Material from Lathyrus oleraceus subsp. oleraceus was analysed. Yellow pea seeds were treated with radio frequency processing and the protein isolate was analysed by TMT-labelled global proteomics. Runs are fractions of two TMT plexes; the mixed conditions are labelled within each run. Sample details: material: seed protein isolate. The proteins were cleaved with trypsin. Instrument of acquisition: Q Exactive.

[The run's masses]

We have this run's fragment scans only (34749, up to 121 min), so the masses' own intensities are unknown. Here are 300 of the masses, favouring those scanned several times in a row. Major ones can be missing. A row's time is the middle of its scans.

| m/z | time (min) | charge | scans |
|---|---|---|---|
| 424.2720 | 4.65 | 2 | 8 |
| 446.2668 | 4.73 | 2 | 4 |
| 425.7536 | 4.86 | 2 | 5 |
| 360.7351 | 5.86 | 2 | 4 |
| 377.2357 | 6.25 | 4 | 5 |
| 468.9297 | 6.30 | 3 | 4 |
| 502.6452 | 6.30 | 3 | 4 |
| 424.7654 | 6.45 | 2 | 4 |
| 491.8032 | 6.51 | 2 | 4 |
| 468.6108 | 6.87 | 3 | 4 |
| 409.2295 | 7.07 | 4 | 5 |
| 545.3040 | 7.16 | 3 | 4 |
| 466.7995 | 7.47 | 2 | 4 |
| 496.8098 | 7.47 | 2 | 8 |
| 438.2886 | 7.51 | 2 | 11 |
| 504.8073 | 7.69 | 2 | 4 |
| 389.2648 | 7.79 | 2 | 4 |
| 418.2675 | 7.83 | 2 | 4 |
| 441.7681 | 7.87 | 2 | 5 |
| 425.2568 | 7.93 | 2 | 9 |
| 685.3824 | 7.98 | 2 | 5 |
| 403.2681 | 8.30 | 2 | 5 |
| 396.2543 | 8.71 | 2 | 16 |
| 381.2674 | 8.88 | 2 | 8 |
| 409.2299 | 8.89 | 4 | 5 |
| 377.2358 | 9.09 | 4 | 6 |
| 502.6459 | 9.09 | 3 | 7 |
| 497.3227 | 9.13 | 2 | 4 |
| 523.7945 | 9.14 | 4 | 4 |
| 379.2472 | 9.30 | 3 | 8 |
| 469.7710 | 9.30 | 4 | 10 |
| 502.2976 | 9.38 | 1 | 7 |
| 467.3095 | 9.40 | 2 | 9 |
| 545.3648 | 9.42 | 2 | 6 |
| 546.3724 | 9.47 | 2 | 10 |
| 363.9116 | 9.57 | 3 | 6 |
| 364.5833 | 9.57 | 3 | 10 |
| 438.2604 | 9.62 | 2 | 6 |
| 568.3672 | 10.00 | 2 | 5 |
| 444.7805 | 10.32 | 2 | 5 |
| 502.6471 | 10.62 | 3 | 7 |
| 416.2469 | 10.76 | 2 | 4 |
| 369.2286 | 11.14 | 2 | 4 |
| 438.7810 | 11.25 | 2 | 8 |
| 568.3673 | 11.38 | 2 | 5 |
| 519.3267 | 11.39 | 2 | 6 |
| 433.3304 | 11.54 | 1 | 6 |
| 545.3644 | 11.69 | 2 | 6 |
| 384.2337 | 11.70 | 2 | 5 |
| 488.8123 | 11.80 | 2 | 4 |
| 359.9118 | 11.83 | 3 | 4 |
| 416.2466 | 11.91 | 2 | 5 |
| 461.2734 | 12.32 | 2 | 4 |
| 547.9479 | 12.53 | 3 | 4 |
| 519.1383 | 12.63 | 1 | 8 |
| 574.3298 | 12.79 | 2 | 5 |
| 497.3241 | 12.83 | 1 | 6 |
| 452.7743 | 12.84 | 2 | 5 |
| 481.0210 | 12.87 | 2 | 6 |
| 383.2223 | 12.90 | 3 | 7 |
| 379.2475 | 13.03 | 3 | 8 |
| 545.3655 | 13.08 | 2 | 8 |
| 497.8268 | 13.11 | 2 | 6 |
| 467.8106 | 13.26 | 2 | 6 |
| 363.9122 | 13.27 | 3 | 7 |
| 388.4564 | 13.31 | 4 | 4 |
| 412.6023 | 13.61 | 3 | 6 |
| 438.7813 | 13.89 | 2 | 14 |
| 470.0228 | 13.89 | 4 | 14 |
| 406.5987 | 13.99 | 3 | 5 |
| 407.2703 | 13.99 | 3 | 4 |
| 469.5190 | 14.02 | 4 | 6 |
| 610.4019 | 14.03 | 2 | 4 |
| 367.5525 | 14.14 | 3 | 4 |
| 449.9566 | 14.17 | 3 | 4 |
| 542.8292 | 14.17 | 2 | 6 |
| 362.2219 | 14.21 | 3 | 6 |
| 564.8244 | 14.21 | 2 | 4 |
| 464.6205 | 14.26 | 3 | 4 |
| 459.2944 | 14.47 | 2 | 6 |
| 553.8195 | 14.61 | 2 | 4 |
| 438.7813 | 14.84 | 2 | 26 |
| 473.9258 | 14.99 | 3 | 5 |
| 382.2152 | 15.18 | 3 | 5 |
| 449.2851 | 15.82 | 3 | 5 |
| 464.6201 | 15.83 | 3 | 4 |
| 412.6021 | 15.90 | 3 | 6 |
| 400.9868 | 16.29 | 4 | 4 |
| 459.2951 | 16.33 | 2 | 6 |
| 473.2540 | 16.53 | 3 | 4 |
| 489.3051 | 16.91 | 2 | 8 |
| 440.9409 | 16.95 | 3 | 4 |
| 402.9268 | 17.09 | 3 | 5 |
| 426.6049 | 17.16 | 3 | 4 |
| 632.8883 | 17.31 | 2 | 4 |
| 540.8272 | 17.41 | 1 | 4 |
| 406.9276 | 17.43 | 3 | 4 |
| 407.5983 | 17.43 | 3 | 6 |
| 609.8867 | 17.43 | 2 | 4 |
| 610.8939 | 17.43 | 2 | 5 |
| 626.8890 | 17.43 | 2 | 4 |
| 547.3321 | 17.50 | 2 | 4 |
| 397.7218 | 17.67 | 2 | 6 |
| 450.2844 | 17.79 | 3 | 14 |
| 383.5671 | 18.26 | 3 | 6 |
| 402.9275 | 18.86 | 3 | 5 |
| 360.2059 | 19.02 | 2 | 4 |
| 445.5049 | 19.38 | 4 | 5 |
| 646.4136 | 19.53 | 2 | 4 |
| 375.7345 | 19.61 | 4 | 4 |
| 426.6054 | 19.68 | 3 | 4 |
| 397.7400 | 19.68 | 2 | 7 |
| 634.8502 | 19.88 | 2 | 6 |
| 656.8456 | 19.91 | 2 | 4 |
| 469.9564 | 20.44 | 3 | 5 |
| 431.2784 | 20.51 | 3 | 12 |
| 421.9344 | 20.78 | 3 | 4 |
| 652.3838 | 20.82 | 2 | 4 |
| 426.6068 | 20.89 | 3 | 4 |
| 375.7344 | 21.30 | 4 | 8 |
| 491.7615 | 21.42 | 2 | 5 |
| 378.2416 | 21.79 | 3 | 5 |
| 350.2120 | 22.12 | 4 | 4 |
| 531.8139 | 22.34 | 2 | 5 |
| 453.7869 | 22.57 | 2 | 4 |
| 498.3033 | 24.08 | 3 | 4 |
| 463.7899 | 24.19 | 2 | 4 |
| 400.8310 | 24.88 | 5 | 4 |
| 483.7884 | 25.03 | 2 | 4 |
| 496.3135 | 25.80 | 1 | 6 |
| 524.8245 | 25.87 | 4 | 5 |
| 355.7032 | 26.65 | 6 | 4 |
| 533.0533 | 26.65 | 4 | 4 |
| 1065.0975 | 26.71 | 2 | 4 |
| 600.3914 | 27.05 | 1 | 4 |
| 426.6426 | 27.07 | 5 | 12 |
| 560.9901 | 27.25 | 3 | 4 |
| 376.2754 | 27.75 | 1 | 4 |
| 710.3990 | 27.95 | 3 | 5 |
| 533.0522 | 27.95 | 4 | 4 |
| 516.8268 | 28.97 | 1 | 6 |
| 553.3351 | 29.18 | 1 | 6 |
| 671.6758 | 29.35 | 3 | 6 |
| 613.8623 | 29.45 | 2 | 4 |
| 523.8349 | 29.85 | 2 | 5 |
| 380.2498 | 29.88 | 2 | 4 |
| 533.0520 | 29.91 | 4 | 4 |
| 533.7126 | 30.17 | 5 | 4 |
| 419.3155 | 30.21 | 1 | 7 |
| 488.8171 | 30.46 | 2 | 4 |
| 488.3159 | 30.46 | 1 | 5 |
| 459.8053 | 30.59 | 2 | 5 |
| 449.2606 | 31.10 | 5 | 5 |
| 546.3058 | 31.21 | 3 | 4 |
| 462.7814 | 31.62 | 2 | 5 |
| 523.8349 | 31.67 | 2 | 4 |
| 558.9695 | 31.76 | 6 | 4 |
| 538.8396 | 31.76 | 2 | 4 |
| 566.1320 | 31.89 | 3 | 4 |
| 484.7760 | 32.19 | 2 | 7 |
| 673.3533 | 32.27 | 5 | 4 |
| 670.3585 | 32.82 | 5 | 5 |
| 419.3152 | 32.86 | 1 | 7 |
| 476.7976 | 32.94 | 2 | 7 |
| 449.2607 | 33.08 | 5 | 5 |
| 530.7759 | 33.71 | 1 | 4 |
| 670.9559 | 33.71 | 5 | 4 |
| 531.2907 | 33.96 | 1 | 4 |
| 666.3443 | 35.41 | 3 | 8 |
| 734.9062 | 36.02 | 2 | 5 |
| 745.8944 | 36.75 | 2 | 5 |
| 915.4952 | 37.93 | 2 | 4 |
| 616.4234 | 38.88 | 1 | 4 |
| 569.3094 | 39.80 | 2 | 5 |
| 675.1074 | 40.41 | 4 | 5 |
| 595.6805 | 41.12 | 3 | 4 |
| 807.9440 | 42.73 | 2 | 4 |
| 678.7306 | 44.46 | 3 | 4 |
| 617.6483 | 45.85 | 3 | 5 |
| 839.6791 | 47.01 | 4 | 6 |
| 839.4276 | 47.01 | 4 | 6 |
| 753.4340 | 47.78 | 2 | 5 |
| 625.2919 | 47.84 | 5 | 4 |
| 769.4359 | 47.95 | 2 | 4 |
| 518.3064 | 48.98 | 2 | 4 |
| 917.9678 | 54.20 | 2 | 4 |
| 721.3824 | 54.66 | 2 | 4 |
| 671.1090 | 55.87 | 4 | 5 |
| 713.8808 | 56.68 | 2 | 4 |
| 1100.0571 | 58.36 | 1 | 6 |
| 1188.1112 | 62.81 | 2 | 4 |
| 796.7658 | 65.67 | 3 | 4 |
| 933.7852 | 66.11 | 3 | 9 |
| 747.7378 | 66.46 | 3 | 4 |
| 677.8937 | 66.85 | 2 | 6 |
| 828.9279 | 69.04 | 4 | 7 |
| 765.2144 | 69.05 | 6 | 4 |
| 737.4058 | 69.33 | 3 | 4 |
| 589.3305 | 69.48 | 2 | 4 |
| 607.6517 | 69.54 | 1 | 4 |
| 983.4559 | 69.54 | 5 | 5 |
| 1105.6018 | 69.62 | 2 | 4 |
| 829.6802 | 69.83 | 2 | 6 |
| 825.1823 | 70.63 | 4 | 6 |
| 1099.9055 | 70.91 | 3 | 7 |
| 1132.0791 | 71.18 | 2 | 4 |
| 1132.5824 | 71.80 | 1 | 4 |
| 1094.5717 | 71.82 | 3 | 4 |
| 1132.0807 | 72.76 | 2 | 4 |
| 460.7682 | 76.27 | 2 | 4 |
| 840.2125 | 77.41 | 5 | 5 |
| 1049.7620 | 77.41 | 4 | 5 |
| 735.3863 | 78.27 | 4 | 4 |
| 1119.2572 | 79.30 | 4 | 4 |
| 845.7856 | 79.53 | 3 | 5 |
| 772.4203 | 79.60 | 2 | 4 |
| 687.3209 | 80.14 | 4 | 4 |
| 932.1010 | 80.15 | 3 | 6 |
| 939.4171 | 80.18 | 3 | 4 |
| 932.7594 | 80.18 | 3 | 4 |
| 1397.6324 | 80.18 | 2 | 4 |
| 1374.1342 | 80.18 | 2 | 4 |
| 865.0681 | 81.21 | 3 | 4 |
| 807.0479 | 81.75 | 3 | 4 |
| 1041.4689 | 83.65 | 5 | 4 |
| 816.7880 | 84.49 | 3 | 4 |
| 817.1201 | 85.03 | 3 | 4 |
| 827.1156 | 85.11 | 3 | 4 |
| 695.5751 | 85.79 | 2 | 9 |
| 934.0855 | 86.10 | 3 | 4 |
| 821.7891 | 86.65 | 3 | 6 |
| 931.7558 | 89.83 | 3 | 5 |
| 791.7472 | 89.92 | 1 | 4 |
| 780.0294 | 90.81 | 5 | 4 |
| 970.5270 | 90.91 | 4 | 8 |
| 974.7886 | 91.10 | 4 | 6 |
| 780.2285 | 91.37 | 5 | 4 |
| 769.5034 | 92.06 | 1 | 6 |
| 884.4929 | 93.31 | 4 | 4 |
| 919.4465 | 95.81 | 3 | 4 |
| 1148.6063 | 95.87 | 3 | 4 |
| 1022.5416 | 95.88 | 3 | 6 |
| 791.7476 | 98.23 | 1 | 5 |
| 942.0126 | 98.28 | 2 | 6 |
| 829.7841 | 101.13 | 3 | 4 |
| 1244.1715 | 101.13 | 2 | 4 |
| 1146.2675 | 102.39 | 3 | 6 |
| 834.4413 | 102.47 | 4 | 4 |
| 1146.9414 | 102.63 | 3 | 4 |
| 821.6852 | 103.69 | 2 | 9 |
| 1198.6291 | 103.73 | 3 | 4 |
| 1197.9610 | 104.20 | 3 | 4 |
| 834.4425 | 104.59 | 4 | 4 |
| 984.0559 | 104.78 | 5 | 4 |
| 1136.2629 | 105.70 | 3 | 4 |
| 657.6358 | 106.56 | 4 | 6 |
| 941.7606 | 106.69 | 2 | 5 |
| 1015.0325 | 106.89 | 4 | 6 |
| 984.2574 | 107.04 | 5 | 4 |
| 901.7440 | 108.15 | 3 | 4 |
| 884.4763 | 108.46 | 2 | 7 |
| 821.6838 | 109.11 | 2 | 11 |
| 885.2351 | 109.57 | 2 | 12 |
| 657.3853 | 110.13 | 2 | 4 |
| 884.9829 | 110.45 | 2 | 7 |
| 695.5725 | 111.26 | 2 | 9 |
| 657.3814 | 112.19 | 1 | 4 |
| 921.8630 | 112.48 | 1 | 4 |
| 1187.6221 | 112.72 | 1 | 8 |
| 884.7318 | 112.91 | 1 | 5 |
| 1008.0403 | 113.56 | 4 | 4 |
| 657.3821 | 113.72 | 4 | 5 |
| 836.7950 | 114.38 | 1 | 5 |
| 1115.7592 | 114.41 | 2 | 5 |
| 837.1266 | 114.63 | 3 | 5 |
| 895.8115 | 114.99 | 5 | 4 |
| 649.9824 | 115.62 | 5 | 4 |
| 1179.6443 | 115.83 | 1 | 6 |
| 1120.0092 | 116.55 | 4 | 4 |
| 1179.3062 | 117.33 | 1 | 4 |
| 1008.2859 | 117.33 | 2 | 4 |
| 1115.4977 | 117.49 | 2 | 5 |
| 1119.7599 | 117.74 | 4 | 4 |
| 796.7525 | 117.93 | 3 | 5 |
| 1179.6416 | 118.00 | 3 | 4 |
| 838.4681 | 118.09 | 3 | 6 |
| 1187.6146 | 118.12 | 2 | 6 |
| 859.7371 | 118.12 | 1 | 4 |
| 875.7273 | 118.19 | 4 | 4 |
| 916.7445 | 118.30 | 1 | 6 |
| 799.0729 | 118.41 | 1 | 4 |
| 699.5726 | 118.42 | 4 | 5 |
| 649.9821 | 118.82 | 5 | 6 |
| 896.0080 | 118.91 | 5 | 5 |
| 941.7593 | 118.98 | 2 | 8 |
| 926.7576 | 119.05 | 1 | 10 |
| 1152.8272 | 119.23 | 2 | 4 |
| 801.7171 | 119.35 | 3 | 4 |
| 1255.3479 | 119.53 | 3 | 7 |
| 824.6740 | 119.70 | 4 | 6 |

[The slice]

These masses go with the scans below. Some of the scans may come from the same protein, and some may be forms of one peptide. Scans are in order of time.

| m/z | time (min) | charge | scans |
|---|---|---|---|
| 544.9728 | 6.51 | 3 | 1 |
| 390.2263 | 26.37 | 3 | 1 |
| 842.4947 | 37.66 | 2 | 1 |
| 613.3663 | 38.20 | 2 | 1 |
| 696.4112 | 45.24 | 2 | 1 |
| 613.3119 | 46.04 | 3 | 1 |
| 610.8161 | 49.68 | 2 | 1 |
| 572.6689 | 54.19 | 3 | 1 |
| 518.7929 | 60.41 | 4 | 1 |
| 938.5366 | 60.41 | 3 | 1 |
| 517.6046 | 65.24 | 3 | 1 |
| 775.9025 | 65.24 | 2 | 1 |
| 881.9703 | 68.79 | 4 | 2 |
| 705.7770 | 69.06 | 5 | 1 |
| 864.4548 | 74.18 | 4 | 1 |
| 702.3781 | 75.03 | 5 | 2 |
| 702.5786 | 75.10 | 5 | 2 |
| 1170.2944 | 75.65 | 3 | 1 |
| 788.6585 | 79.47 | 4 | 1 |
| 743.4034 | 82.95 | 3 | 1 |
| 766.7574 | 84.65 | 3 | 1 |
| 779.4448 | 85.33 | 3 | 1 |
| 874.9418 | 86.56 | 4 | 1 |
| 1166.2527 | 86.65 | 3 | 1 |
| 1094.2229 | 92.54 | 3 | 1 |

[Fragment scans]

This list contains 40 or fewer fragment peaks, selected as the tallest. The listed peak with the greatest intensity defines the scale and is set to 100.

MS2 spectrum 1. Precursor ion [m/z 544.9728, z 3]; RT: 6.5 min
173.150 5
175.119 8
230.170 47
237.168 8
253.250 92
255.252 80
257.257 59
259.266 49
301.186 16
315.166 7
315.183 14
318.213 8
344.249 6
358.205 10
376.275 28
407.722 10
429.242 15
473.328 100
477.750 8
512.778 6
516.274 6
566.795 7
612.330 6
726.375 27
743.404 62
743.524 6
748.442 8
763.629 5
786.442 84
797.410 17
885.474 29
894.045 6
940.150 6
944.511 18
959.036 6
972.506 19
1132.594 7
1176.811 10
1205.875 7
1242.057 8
Ions assigned:
cleaved tag: 230.170
y2++: 237.168
b3++: 315.183
y1+: 376.275
b5++: 407.722
y2+: 473.328
b7-H2O++: 477.750
b3-NH3+: 612.330
b4-NH3+: 726.375
b4+: 743.404
y5+: 748.442
b5-NH3+: 797.410
b6+: 885.474
a7+: 944.511
b7+: 972.506
Likeliest peptide: [TMT6plex]-RNENAASSTPK[TMT6plex], 0.99
Protein: Histone H2A (KIW84_057829, A0A9D4X4D0)

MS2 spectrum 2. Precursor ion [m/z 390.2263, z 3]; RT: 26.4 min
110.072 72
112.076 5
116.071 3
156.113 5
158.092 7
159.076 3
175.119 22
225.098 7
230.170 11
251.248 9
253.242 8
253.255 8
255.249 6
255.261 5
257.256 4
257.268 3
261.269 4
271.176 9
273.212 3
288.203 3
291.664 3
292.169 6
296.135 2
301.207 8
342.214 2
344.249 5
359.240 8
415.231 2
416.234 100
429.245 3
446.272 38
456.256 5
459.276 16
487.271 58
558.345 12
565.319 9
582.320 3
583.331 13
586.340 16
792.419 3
Ions assigned:
imm H: 110.072
y1-NH3+: 158.092
internal SA: 159.076
y1+: 175.119
internal HS: 225.098
cleaved tag: 230.170
y2-NH3+: 271.176
a1+: 273.212
y2+: 288.203
y5++: 292.169
internal HSA: 296.135
b1+: 301.207
y3-NH3+: 342.214
y3+: 359.240
b2+: 416.234
y4-NH3+: 429.245
y4+: 446.272
a3+: 459.276
b3+: 487.271
a4+: 558.345
y5-H2O+: 565.319
y5+: 583.331
b4+: 586.340
b6-H2O+: 792.419
Likeliest peptide: [TMT6plex]-ADAVHSALR, 0.99
Protein: Probable 6-phosphogluconolactonase (KIW84_052301, A0A9D4WRB9)

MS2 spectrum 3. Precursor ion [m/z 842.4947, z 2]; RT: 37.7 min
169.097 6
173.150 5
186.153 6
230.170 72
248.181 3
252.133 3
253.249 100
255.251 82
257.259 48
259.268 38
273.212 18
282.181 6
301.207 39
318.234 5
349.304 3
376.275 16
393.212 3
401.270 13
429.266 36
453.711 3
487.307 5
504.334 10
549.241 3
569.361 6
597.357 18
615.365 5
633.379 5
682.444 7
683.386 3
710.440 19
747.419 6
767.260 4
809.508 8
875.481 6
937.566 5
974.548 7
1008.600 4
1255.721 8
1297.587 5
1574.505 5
Ions assigned:
cleaved tag: 230.170
a1+: 273.212
internal PAL: 282.181
b1+: 301.207
y1+: 376.275
a2+: 401.270
b2+: 429.266
y2-NH3+: 487.307
y2+: 504.334
a4+: 569.361
b4+: 597.357
y3-H2O+: 615.365
y3+: 633.379
a5+: 682.444
y10-H2O++: 683.386
b5+: 710.440
y4+: 747.419
b6+: 809.508
y5+: 875.481
b7+: 937.566
y6+: 974.548
y9+: 1255.721
Likeliest peptide: [TMT6plex]-AQPALVQNEQK[TMT6plex], 0.99
Protein: 26S proteasome non-ATPase regulatory subunit 13 B (KIW84_024065, A0A9D4YEL6)

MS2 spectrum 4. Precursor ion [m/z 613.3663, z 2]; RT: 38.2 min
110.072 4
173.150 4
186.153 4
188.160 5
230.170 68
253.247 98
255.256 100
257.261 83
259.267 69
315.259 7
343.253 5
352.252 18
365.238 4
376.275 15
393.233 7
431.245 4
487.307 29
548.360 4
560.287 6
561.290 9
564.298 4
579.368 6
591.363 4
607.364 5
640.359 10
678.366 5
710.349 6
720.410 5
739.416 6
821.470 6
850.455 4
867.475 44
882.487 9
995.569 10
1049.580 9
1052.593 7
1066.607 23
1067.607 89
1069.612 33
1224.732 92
Ions assigned:
cleaved tag: 230.170
a1+: 365.238
y1+: 376.275
b1+: 393.233
y3+: 548.360
b4+: 678.366
y5+: 720.410
b6+: 850.455
Likeliest peptide: [TMT6plex]-YLGDTAK[TMT6plex], 0.90
Protein: Inosine-5'-monophosphate dehydrogenase (KIW84_032991, A0A9D4XX99)

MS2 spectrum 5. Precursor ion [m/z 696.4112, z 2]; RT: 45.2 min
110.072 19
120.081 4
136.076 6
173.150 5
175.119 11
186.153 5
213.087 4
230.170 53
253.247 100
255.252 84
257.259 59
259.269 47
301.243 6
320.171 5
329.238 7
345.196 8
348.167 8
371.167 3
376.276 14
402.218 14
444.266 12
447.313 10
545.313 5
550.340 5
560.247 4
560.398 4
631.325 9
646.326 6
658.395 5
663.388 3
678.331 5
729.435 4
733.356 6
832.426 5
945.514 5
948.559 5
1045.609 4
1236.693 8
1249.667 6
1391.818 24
Ions assigned:
cleaved tag: 230.170
a1+: 301.243
b1+: 329.238
y1+: 376.276
b2+: 444.266
y2+: 447.313
b3+: 545.313
b4+: 658.395
y4+: 663.388
b5+: 729.435
b7+: 945.514
y7+: 948.559
parent+: 1391.818
Likeliest peptide: [TMT6plex]-VDTLASEAK[TMT6plex], 0.90
Protein: Variant 2, succinate dehydrogenase (KIW84_073334, A0A9D4VQX5)

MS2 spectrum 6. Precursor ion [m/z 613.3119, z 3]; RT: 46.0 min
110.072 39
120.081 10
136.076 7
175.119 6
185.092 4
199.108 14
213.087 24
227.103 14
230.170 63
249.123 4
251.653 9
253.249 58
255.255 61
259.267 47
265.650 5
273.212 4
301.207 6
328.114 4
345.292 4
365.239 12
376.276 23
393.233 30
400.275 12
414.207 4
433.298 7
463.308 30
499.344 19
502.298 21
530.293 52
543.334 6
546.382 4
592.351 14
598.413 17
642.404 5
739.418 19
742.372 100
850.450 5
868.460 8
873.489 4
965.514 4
Ions assigned:
imm H: 110.072
imm F: 120.081
imm Y: 136.076
internal PD-CO: 185.092
internal PE-CO: 199.108
internal PD: 213.087
internal PE: 227.103
cleaved tag: 230.170
b2++: 265.650
a1+: 365.239
y1+: 376.276
b1+: 393.233
y2+: 463.308
a2+: 502.298
b2+: 530.293
y3+: 592.351
y4+: 739.418
b4+: 742.372
y5-H2O+: 850.450
y5+: 868.460
y6+: 965.514
Likeliest peptide: [TMT6plex]-YHPDMPEFESK[TMT6plex], 0.99
Protein: Cyclase-like protein 2 (KIW84_065898, A0A9D4WFZ1)

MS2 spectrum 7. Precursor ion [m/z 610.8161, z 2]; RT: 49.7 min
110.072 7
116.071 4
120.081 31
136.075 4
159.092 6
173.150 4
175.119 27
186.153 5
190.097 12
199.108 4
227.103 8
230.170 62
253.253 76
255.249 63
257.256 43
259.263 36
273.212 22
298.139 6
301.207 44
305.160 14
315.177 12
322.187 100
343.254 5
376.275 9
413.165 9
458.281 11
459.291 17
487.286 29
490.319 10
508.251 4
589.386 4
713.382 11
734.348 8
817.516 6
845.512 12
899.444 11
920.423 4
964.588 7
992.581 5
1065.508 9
Ions assigned:
imm F: 120.081
imm W: 159.092
y1+: 175.119
internal PE-CO: 199.108
internal PE: 227.103
cleaved tag: 230.170
a1+: 273.212
internal PEA: 298.139
b1+: 301.207
y2-NH3+: 305.160
y2+: 322.187
internal PEAD: 413.165
a2+: 459.291
b2+: 487.286
y4+: 508.251
b4+: 713.382
y6+: 734.348
b6+: 899.444
y7+: 920.423
Likeliest peptide: [TMT6plex]-AWPEADFR, 0.99
Protein: Proline iminopeptidase (KIW84_015630, A0A9D5H0P7)

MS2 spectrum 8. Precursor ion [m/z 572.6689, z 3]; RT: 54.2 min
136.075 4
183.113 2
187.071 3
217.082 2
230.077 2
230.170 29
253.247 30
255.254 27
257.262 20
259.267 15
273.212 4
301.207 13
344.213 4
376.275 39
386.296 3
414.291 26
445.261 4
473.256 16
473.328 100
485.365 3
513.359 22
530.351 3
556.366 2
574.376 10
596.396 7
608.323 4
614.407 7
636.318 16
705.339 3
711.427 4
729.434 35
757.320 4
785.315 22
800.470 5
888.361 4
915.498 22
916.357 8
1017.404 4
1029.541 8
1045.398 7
Ions assigned:
internal DA: 187.071
internal TD: 217.082
internal DN: 230.077
cleaved tag: 230.170
a1+: 273.212
b1+: 301.207
y1+: 376.275
a2+: 386.296
b2+: 414.291
y2+: 473.328
a3+: 485.365
b3+: 513.359
y3-H2O+: 556.366
y3+: 574.376
b4-H2O+: 596.396
b4+: 614.407
b5-H2O+: 711.427
b5+: 729.434
b6+: 800.470
b7+: 915.498
b8+: 1029.541
Likeliest peptide: [TMT6plex]-ALVTDADNLTPK[TMT6plex], 0.99
Protein: Disease resistance response protein Pi49 (DRR49A, P14710)

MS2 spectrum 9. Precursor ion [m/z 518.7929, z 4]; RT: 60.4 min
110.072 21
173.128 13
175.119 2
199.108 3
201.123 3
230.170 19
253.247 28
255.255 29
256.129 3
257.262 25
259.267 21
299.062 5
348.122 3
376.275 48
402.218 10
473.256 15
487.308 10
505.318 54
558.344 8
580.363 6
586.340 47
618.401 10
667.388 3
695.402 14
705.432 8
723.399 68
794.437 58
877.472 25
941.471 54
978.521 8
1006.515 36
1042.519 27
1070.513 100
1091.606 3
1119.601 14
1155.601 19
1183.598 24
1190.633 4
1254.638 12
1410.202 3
Ions assigned:
imm H: 110.072
internal LS-CO: 173.128
internal LS: 201.123
cleaved tag: 230.170
internal AM[Oxidation]E: 348.122
y1+: 376.275
b2+: 402.218
b3+: 473.256
y2-H2O+: 487.308
y2+: 505.318
a4+: 558.344
b4+: 586.340
y3+: 618.401
a5+: 695.402
y4+: 705.432
b5+: 723.399
b6+: 794.437
b7-CH4SO+: 877.472
b7+: 941.471
b8-CH4SO+: 1006.515
a8+: 1042.519
b8+: 1070.513
b9-CH4SO+: 1119.601
a9+: 1155.601
b9+: 1183.598
b10-CH4SO+: 1190.633
b10+: 1254.638
Likeliest peptide: [TMT6plex]-GDALHAM[Oxidation]ELALSLEK[TMT6plex], 0.99
Protein: Ferritin (KIW84_034092, A0A9D5B423)

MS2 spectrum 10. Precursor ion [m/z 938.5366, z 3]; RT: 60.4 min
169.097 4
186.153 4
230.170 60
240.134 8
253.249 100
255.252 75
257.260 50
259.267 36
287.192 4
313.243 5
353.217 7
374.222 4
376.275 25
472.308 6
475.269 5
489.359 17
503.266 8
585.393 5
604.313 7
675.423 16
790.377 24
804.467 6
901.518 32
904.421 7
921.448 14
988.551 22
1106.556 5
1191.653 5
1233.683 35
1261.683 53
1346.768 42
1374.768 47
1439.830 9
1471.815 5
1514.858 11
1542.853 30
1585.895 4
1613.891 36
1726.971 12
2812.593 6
Ions assigned:
internal PA: 169.097
cleaved tag: 230.170
internal PAA: 240.134
b1+: 287.192
internal LPAA: 353.217
b2+: 374.222
y1+: 376.275
internal NK[TMT6plex]: 472.308
a3+: 475.269
y2+: 489.359
b3+: 503.266
internal NK[TMT6plex]L: 585.393
b4+: 604.313
y4+: 675.423
b6+: 790.377
y5+: 804.467
y6+: 901.518
b7+: 904.421
y7+: 988.551
a8+: 1233.683
b8+: 1261.683
a9+: 1346.768
b9+: 1374.768
y12+: 1439.830
b10+: 1471.815
a11+: 1514.858
b11+: 1542.853
a12+: 1585.895
b12+: 1613.891
b13+: 1726.971
Likeliest peptide: [TMT6plex]-GSETADNK[TMT6plex]LPAALVSPEGELK[TMT6plex], 0.99
Protein: Probable 6-phosphogluconolactonase (KIW84_052301, A0A9D4WRB9)

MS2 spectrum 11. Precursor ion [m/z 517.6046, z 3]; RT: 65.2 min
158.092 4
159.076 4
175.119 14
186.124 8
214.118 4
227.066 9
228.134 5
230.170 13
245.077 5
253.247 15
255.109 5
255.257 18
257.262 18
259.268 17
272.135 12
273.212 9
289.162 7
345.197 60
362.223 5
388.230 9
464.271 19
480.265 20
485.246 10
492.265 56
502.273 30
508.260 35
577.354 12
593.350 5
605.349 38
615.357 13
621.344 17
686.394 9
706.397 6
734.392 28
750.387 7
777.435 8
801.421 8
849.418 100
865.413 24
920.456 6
Ions assigned:
y1-NH3+: 158.092
y1+: 175.119
internal NV-CO: 186.124
internal NV: 214.118
internal ED-H2O: 227.066
internal LN: 228.134
cleaved tag: 230.170
internal ED: 245.077
y2-NH3+: 272.135
y2+: 289.162
b1+: 345.197
y3+: 388.230
a2+: 480.265
y4-NH3+: 485.246
y4+: 502.273
b2+: 508.260
a3+: 593.350
y5+: 615.357
b3+: 621.344
y6+: 686.394
b4+: 750.387
y7+: 801.421
b5+: 865.413
Likeliest peptide: [TMT6plex]-DYLEDALNVNR, 0.75

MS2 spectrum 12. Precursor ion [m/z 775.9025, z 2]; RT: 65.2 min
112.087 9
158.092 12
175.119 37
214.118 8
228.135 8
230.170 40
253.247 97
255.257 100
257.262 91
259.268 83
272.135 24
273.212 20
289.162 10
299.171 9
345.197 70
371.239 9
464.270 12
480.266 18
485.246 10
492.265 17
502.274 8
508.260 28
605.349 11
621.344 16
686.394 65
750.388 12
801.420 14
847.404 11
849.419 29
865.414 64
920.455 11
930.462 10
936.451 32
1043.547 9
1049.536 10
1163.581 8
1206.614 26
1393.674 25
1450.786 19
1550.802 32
Ions assigned:
imm R-NH3: 112.087
y1-NH3+: 158.092
y1+: 175.119
internal NV: 214.118
internal LN: 228.135
cleaved tag: 230.170
y2-NH3+: 272.135
y2+: 289.162
internal ALN: 299.171
b1+: 345.197
a2+: 480.266
y4-NH3+: 485.246
y4+: 502.274
b2+: 508.260
b3+: 621.344
y6+: 686.394
b4+: 750.388
y7+: 801.420
b5-H2O+: 847.404
b5+: 865.414
y8+: 930.462
b6+: 936.451
y9+: 1043.547
b7+: 1049.536
b8+: 1163.581
y10+: 1206.614
parent+: 1550.802
Likeliest peptide: [TMT6plex]-DYLEDALNVNR, 0.75

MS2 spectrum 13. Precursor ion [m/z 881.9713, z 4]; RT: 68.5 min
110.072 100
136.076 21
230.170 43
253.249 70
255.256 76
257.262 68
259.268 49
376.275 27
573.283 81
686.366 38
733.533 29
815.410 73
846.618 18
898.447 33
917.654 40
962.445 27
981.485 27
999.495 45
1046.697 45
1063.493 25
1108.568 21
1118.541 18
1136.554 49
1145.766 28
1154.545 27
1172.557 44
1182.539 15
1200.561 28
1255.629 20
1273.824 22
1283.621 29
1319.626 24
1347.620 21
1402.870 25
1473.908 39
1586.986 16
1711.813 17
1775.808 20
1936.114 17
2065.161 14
Ions assigned:
imm H: 110.072
imm Y: 136.076
cleaved tag: 230.170
y1+: 376.275
b3+: 573.283
b4+: 686.366
y2+: 733.533
b5+: 815.410
y3+: 846.618
b6-CH4SO+: 898.447
y4+: 917.654
b6+: 962.445
b7-CH4SO+: 999.495
y5+: 1046.697
b7+: 1063.493
b8-CH4SO+: 1136.554
y6+: 1145.766
a8+: 1172.557
b8-H2O+: 1182.539
b8+: 1200.561
y7+: 1273.824
b9-CH4SO+: 1283.621
a9+: 1319.626
b9+: 1347.620
y8+: 1402.870
y9+: 1473.908
y10+: 1586.986
b13-CH4SO+: 1711.813
b13+: 1775.808
y13+: 1936.114
y14+: 2065.161
Likeliest peptide: [TMT6plex]-NNDLEM[Oxidation]THFIEGEYLAEQVEAIK[TMT6plex]K[TMT6plex], 0.99
Protein: Ferritin (KIW84_034092, A0A9D5B423)

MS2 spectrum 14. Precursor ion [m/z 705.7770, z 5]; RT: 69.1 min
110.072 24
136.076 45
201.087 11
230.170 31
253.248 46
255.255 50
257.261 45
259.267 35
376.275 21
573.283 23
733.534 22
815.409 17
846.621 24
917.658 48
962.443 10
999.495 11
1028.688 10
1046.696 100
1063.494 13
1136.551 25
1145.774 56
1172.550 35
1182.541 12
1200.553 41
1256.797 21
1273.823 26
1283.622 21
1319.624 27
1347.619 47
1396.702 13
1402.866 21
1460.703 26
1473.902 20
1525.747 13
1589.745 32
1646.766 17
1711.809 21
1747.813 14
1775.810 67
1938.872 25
The same neutral mass as scan 13, in a different charge state. Recurring here: that scan's y2+, y3+, y4+, y5+, y6+, y7+, y8+ and y9+.
Ions assigned:
imm H: 110.072
imm Y: 136.076
internal AE: 201.087
cleaved tag: 230.170
y1+: 376.275
b3+: 573.283
y2+: 733.534
b5+: 815.409
y3+: 846.621
y4+: 917.658
b6+: 962.443
b7-CH4SO+: 999.495
y5-H2O+: 1028.688
y5+: 1046.696
b7+: 1063.494
b8-CH4SO+: 1136.551
y6+: 1145.774
a8+: 1172.550
b8-H2O+: 1182.541
b8+: 1200.553
y7-NH3+: 1256.797
y7+: 1273.823
b9-CH4SO+: 1283.622
a9+: 1319.624
b9+: 1347.619
b10-CH4SO+: 1396.702
y8+: 1402.866
b10+: 1460.703
y9+: 1473.902
b11-CH4SO+: 1525.747
b11+: 1589.745
b12+: 1646.766
b13-CH4SO+: 1711.809
a13+: 1747.813
b13+: 1775.810
b14+: 1938.872
Likeliest peptide: [TMT6plex]-NNDLEM[Oxidation]THFIEGEYLAEQVEAIK[TMT6plex]K[TMT6plex], 0.99
Protein: Ferritin (KIW84_034092, A0A9D5B423)

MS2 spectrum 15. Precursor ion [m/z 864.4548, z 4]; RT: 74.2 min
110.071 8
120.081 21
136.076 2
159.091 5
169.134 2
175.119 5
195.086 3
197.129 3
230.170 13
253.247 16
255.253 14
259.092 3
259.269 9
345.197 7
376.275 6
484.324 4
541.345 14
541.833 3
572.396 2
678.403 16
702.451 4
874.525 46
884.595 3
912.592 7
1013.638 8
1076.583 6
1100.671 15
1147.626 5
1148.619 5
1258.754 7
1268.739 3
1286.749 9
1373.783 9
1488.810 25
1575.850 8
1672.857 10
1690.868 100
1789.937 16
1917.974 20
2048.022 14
Ions assigned:
imm H: 110.071
imm F: 120.081
imm W: 159.091
internal PV-CO: 169.134
y1+: 175.119
internal HG: 195.086
internal PV: 197.129
cleaved tag: 230.170
internal EE: 259.092
b1+: 345.197
y4+: 484.324
y5+: 541.345
b6-H2O++: 541.833
y6+: 678.403
b2+: 702.451
y8+: 874.525
a4+: 884.595
b4+: 912.592
b5+: 1013.638
y10+: 1076.583
b6+: 1100.671
y11+: 1147.626
a7+: 1258.754
b7-H2O+: 1268.739
b7+: 1286.749
b8+: 1373.783
b9+: 1488.810
b10+: 1575.850
b11-H2O+: 1672.857
b11+: 1690.868
b12+: 1789.937
b14+: 2048.022
Likeliest peptide: [TMT6plex]-DK[TMT6plex]PLTSWSDSDVEEFIASDPVHGPVLR, 0.99
Protein: Variant 2, succinate dehydrogenase (KIW84_073334, A0A9D4VQX5)

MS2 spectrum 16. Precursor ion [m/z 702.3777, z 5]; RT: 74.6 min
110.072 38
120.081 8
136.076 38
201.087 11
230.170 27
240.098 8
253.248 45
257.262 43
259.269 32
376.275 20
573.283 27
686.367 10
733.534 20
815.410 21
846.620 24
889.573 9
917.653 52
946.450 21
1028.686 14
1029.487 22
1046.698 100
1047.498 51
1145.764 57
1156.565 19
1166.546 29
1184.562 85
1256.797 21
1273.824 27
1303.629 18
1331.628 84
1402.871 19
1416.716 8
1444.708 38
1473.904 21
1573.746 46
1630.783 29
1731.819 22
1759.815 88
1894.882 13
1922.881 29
Ions assigned: none made
Likeliest peptide: unknown

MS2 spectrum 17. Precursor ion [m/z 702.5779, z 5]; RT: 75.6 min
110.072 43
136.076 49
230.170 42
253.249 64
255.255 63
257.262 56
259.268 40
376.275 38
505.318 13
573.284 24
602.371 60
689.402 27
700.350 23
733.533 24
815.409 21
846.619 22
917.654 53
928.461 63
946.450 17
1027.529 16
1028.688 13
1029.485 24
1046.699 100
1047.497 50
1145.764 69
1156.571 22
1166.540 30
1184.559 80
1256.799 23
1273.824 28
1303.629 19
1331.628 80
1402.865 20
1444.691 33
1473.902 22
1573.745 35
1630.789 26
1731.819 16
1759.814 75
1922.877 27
Compared with scan 14, this peptide measures about 16.00 Da lighter. Shared peaks include scan 14's y2+, y3+, y4+, y5+, y6+, y7+, y8+ and y9+. Moved by the same mass: scan 14's b6+ to 946.450, b7+ to 1047.497, b8+ to 1184.559, b9+ to 1331.628, b11+ to 1573.745.
Ions assigned:
imm H: 110.072
imm Y: 136.076
cleaved tag: 230.170
y1+: 376.275
b3+: 573.284
y2+: 733.533
b5+: 815.409
y3+: 846.619
y4+: 917.654
b6+: 946.450
y5-H2O+: 1028.688
b7-H2O+: 1029.485
y5+: 1046.699
b7+: 1047.497
y6+: 1145.764
b8-H2O+: 1166.540
b8+: 1184.559
y7-NH3+: 1256.799
y7+: 1273.824
a9+: 1303.629
b9+: 1331.628
y8+: 1402.865
y9+: 1473.902
b11+: 1573.745
a13+: 1731.819
b13+: 1759.814
b14+: 1922.877
Likeliest peptide: [TMT6plex]-NNDLEMTHFIEGEYLAEQVEAIK[TMT6plex]K[TMT6plex], 0.99
Protein: Ferritin (KIW84_034092, A0A9D5B423)

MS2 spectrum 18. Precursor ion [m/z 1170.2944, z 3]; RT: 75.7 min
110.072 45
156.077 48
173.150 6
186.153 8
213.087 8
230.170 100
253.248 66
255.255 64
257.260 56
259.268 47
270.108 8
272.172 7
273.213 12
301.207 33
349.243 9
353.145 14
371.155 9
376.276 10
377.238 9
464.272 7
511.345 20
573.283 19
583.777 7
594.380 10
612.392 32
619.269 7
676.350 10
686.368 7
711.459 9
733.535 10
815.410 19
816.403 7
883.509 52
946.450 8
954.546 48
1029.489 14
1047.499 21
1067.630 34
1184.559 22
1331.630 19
The same neutral mass as scan 17, at another charge and at about the same time. The peaks in common include that scan's b3+, b5+, b6+, b7+, b8+, b9+, y1+ and y2+.
Ions assigned:
imm H: 110.072
cleaved tag: 230.170
y1+: 376.276
b3+: 573.283
b8-H2O++: 583.777
b4+: 686.368
y2+: 733.535
b5+: 815.410
b6+: 946.450
b7-H2O+: 1029.489
b7+: 1047.499
b8+: 1184.559
b9+: 1331.630
Likeliest peptide: [TMT6plex]-NNDLEMTHFIEGEYLAEQVEAIK[TMT6plex]K[TMT6plex], 0.90
Protein: Ferritin (KIW84_034092, A0A9D5B423)

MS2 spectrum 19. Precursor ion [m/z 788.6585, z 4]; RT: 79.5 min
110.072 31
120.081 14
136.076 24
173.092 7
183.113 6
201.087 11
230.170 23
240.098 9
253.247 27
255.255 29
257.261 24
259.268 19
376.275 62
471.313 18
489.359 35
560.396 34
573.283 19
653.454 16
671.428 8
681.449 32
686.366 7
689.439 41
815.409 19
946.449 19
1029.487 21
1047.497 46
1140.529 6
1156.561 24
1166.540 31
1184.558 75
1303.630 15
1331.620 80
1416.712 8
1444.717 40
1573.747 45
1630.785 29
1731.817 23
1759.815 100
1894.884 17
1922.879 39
Compared with scan 17, this peptide measures about 357.25 Da lighter. The peaks in common include that scan's b6+, b7+, b8+, b9+, b11+, b13+, b14+ and y1+. Shifted by that mass: scan 17's y3+ to 489.359 (y2+ here), y4+ to 560.396 (y3+ here), y5+ to 689.439 (y4+ here).
Ions assigned:
imm H: 110.072
imm F: 120.081
imm Y: 136.076
internal AE-CO: 173.092
internal AE: 201.087
cleaved tag: 230.170
y1+: 376.275
y2+: 489.359
y3+: 560.396
b3+: 573.283
y4-H2O+: 671.428
b4+: 686.366
y4+: 689.439
b5+: 815.409
b6+: 946.449
b7-H2O+: 1029.487
b7+: 1047.497
a8+: 1156.561
b8-H2O+: 1166.540
b8+: 1184.558
a9+: 1303.630
b9+: 1331.620
a10+: 1416.712
b10+: 1444.717
b11+: 1573.747
b12+: 1630.785
a13+: 1731.817
b13+: 1759.815
a14+: 1894.884
b14+: 1922.879
Likeliest peptide: [TMT6plex]-NNDLEMTHFIEGEYLAEQVEAIK[TMT6plex], 0.99
Protein: Ferritin (KIW84_034092, A0A9D5B423)

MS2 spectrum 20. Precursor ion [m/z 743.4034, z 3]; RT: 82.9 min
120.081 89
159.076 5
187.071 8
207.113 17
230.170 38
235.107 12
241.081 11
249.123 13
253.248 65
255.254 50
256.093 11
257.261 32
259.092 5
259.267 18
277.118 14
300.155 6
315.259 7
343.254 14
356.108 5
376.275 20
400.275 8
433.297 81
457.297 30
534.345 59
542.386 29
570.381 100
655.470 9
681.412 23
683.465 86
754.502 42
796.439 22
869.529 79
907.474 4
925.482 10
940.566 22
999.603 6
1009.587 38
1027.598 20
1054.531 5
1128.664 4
Ions assigned:
imm F: 120.081
internal AS: 159.076
internal AD: 187.071
internal SF-CO: 207.113
cleaved tag: 230.170
internal SF: 235.107
internal EE-H2O: 241.081
internal FT: 249.123
internal EE: 259.092
internal FE: 277.118
internal LAD: 300.155
a1+: 315.259
b1+: 343.254
y1+: 376.275
b2+: 400.275
y2+: 433.297
b3+: 457.297
y3+: 534.345
a4+: 542.386
b4+: 570.381
a5+: 655.470
y4+: 681.412
b5+: 683.465
b6+: 754.502
y5+: 796.439
b7+: 869.529
y6-H2O+: 907.474
y6+: 925.482
b8+: 940.566
a9+: 999.603
b9-H2O+: 1009.587
b9+: 1027.598
y7+: 1054.531
Likeliest peptide: [TMT6plex]-LGGLLADASFEEDFTGK[TMT6plex], 0.99
Protein: Leucine aminopeptidase 1 (KIW84_010593, A0A9D4YLM9)

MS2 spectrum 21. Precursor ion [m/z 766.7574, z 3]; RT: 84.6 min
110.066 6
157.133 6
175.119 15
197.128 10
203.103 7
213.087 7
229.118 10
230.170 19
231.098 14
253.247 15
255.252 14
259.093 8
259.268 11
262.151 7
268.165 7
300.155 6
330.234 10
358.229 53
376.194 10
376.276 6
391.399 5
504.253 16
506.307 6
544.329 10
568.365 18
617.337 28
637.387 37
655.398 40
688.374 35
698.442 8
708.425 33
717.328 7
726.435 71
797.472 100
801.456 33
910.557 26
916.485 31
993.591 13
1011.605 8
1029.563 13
Ions assigned:
y1+: 175.119
internal TE-CO: 203.103
internal TE-H2O: 213.087
internal LD: 229.118
cleaved tag: 230.170
internal TE: 231.098
internal EE: 259.093
y2+: 262.151
internal DLA: 300.155
a1+: 330.234
b1+: 358.229
y3+: 376.194
y4+: 504.253
b3+: 568.365
y5+: 617.337
b4-H2O+: 637.387
b4+: 655.398
y6+: 688.374
a5+: 698.442
b5-H2O+: 708.425
b5+: 726.435
b6+: 797.472
y7+: 801.456
b7+: 910.557
y8+: 916.485
b8-H2O+: 993.591
b8+: 1011.605
y9+: 1029.563
Likeliest peptide: [TMT6plex]-QPLSAALTEELDLALQNSR, 0.99
Protein: Glycine-rich protein (KIW84_023675, A0A9D5BC28)

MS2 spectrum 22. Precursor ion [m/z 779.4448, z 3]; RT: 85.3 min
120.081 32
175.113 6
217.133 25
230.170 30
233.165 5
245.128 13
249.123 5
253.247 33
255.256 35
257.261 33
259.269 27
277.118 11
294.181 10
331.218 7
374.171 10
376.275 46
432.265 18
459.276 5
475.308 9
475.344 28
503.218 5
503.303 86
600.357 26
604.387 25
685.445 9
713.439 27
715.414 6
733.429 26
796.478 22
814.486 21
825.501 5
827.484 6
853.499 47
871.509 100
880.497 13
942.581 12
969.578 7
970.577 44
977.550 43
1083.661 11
Ions assigned:
imm F: 120.081
internal PF-CO: 217.133
cleaved tag: 230.170
internal PF: 245.128
internal FE-CO: 249.123
internal FE: 277.118
y3-NH3++: 294.181
b1+: 331.218
internal FEP: 374.171
y1+: 376.275
b2+: 432.265
a3+: 475.308
y2+: 475.344
b3+: 503.303
b4+: 600.357
y3+: 604.387
a5+: 685.445
b5+: 713.439
y4-H2O+: 715.414
y4+: 733.429
b6-H2O+: 796.478
b6+: 814.486
b7-H2O+: 853.499
b7+: 871.509
y5+: 880.497
a8+: 942.581
b8+: 970.577
y6+: 977.550
b9+: 1083.661
Likeliest peptide: [TMT6plex]-TTAPLTGVIFEPFEEVK[TMT6plex], 0.99
Protein: Ferritin (KIW84_034092, A0A9D5B423)

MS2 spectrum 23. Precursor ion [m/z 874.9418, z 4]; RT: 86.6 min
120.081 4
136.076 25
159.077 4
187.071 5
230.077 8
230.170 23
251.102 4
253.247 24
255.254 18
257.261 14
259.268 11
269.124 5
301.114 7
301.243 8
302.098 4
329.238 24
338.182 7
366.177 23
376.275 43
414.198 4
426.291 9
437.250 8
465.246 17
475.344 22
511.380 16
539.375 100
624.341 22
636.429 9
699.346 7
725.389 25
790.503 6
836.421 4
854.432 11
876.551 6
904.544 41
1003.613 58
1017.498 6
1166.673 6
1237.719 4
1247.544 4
Ions assigned:
imm Y: 136.076
internal SA: 159.077
internal DA: 187.071
internal ND: 230.077
cleaved tag: 230.170
internal PGN: 269.124
internal NDA: 301.114
a1+: 301.243
internal ADD: 302.098
b1+: 329.238
internal PPGN: 366.177
y1+: 376.275
internal AIND: 414.198
b2+: 426.291
internal PPGNV: 465.246
y2+: 475.344
a3+: 511.380
b3+: 539.375
y3+: 624.341
b4+: 636.429
y4+: 725.389
b6+: 790.503
y5-H2O+: 836.421
y5+: 854.432
a7+: 876.551
b7+: 904.544
b8+: 1003.613
y6+: 1017.498
b9+: 1166.673
b10+: 1237.719
y8+: 1247.544
Likeliest peptide: [+229.1629]-VPIPPGNVYAINDALSAEGAADDYETC[+45.9877]VK[+229.1629], 0.90
Protein: Probable 6-phosphogluconolactonase (KIW84_052301, A0A9D4WRB9)

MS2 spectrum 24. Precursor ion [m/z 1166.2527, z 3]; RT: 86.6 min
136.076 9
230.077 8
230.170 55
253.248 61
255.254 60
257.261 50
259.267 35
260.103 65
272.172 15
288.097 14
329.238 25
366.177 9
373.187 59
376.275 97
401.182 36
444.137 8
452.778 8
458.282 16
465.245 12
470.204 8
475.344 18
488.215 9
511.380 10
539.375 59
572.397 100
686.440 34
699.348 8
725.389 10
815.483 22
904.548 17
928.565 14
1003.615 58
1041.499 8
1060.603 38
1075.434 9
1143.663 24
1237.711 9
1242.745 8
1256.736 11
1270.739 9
The same neutral mass as scan 23, at another charge and at about the same time. Shared peaks include scan 23's b1+, b3+, b7+, b8+, b10+, y1+, y2+ and y4+.
Ions assigned:
imm Y: 136.076
cleaved tag: 230.170
b1+: 329.238
internal PPGN: 366.177
y1+: 376.275
internal PPGNV: 465.245
y2+: 475.344
a3+: 511.380
b3+: 539.375
y4+: 725.389
b7+: 904.548
b8+: 1003.615
b10+: 1237.711
Likeliest peptide: [+229.1629]-VPIPPGNVYAINDALSAEGAADDYETC[+45.9877]VK[+229.1629], 0.90
Protein: Probable 6-phosphogluconolactonase (KIW84_052301, A0A9D4WRB9)

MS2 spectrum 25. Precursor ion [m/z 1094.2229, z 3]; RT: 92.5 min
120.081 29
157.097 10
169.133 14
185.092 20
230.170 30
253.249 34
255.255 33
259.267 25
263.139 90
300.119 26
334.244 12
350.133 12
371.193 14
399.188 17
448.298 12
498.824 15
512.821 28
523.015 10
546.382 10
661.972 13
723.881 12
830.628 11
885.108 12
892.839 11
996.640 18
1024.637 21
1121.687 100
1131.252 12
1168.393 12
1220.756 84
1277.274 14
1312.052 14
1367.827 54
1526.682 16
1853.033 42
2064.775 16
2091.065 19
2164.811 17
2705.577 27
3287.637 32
Ions assigned:
imm F: 120.081
internal SP-CO: 157.097
internal SP: 185.092
cleaved tag: 230.170
y2+: 263.139
internal PSD: 300.119
internal DFS: 350.133
internal VSPS: 371.193
internal PSDV: 399.188
b6++: 448.298
b7++: 512.821
a7+: 996.640
b7+: 1024.637
b8+: 1121.687
b9+: 1220.756
b10+: 1367.827
b15+: 1853.033
Likeliest peptide: [TMT6plex]-RVPILSEPVFVSPSDVVESDEDFSASPF, 0.90
Protein: Inosine-5'-monophosphate dehydrogenase (KIW84_032991, A0A9D4XX99)

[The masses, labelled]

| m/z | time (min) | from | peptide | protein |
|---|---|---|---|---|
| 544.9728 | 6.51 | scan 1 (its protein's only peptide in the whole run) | [TMT6plex]-RNENAASSTPK[TMT6plex] | Histone H2A (A0A9D4X4D0) (rests on one peptide) |
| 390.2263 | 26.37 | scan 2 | [TMT6plex]-ADAVHSALR | Probable 6-phosphogluconolactonase (A0A9D4WRB9) |
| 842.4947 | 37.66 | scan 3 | [TMT6plex]-AQPALVQNEQK[TMT6plex] | 26S proteasome non-ATPase regulatory subunit 13 B (A0A9D4YEL6) |
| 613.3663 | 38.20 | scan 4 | [TMT6plex]-YLGDTAK[TMT6plex] | Inosine-5'-monophosphate dehydrogenase (A0A9D4XX99) |
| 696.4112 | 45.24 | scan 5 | [TMT6plex]-VDTLASEAK[TMT6plex] | Variant 2, succinate dehydrogenase (A0A9D4VQX5) |
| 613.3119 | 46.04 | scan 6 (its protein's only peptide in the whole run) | [TMT6plex]-YHPDMPEFESK[TMT6plex] | Cyclase-like protein 2 (A0A9D4WFZ1) (rests on one peptide) |
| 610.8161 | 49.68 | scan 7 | [TMT6plex]-AWPEADFR | Proline iminopeptidase (A0A9D5H0P7) |
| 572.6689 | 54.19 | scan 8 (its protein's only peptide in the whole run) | [TMT6plex]-ALVTDADNLTPK[TMT6plex] | DRR49A (rests on one peptide) |
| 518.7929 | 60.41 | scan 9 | [TMT6plex]-GDALHAM[Oxidation]ELALSLEK[TMT6plex] | Ferritin (A0A9D5B423) |
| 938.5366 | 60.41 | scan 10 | [TMT6plex]-GSETADNK[TMT6plex]LPAALVSPEGELK[TMT6plex] | Probable 6-phosphogluconolactonase (A0A9D4WRB9) |
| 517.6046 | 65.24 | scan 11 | [TMT6plex]-DYLEDALNVNR (uncertain) | - |
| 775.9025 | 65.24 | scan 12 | [TMT6plex]-DYLEDALNVNR (uncertain) | - |
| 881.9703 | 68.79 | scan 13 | [TMT6plex]-NNDLEM[Oxidation]THFIEGEYLAEQVEAIK[TMT6plex]K[TMT6plex] | Ferritin (A0A9D5B423) |
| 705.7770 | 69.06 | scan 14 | [TMT6plex]-NNDLEM[Oxidation]THFIEGEYLAEQVEAIK[TMT6plex]K[TMT6plex] | Ferritin (A0A9D5B423) |
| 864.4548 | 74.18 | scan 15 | [TMT6plex]-DK[TMT6plex]PLTSWSDSDVEEFIASDPVHGPVLR | Variant 2, succinate dehydrogenase (A0A9D4VQX5) |
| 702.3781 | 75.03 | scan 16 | not assigned | - |
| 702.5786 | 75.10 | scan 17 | [TMT6plex]-NNDLEMTHFIEGEYLAEQVEAIK[TMT6plex]K[TMT6plex] | Ferritin (A0A9D5B423) |
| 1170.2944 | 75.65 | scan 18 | [TMT6plex]-NNDLEMTHFIEGEYLAEQVEAIK[TMT6plex]K[TMT6plex] | Ferritin (A0A9D5B423) |
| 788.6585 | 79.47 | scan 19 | [TMT6plex]-NNDLEMTHFIEGEYLAEQVEAIK[TMT6plex] | Ferritin (A0A9D5B423) |
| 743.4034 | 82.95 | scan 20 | [TMT6plex]-LGGLLADASFEEDFTGK[TMT6plex] | Leucine aminopeptidase 1 (A0A9D4YLM9) |
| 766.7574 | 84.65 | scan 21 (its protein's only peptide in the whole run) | [TMT6plex]-QPLSAALTEELDLALQNSR | Glycine-rich protein (A0A9D5BC28) (rests on one peptide) |
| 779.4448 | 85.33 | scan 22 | [TMT6plex]-TTAPLTGVIFEPFEEVK[TMT6plex] | Ferritin (A0A9D5B423) |
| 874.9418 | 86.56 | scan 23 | [+229.1629]-VPIPPGNVYAINDALSAEGAADDYETC[+45.9877]VK[+229.1629] | Probable 6-phosphogluconolactonase (A0A9D4WRB9) |
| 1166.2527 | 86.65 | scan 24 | [+229.1629]-VPIPPGNVYAINDALSAEGAADDYETC[+45.9877]VK[+229.1629] | Probable 6-phosphogluconolactonase (A0A9D4WRB9) |
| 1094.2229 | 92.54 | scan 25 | [TMT6plex]-RVPILSEPVFVSPSDVVESDEDFSASPF | Inosine-5'-monophosphate dehydrogenase (A0A9D4XX99) |

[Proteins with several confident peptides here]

- Scans 2, 10, 23 and 24: 3 peptides of Probable 6-phosphogluconolactonase (KIW84_052301, A0A9D4WRB9). These scans cover residues 155-183 and 269-298 of its 309 residues.
- Scans 4 and 25: 2 peptides of Inosine-5'-monophosphate dehydrogenase (KIW84_032991, A0A9D4XX99). These scans cover residues 105-132 and 418-424 of its 502 residues.
- Scans 5 and 15: 2 peptides of Variant 2, succinate dehydrogenase (KIW84_073334, A0A9D4VQX5). These scans cover residues 38-64 and 126-134 of its 146 residues.
- Scans 9, 13, 14, 17, 18, 19 and 22: 4 peptides of Ferritin (KIW84_034092, A0A9D5B423). These scans cover residues 48-64, 169-183 and 199-222 of its 256 residues.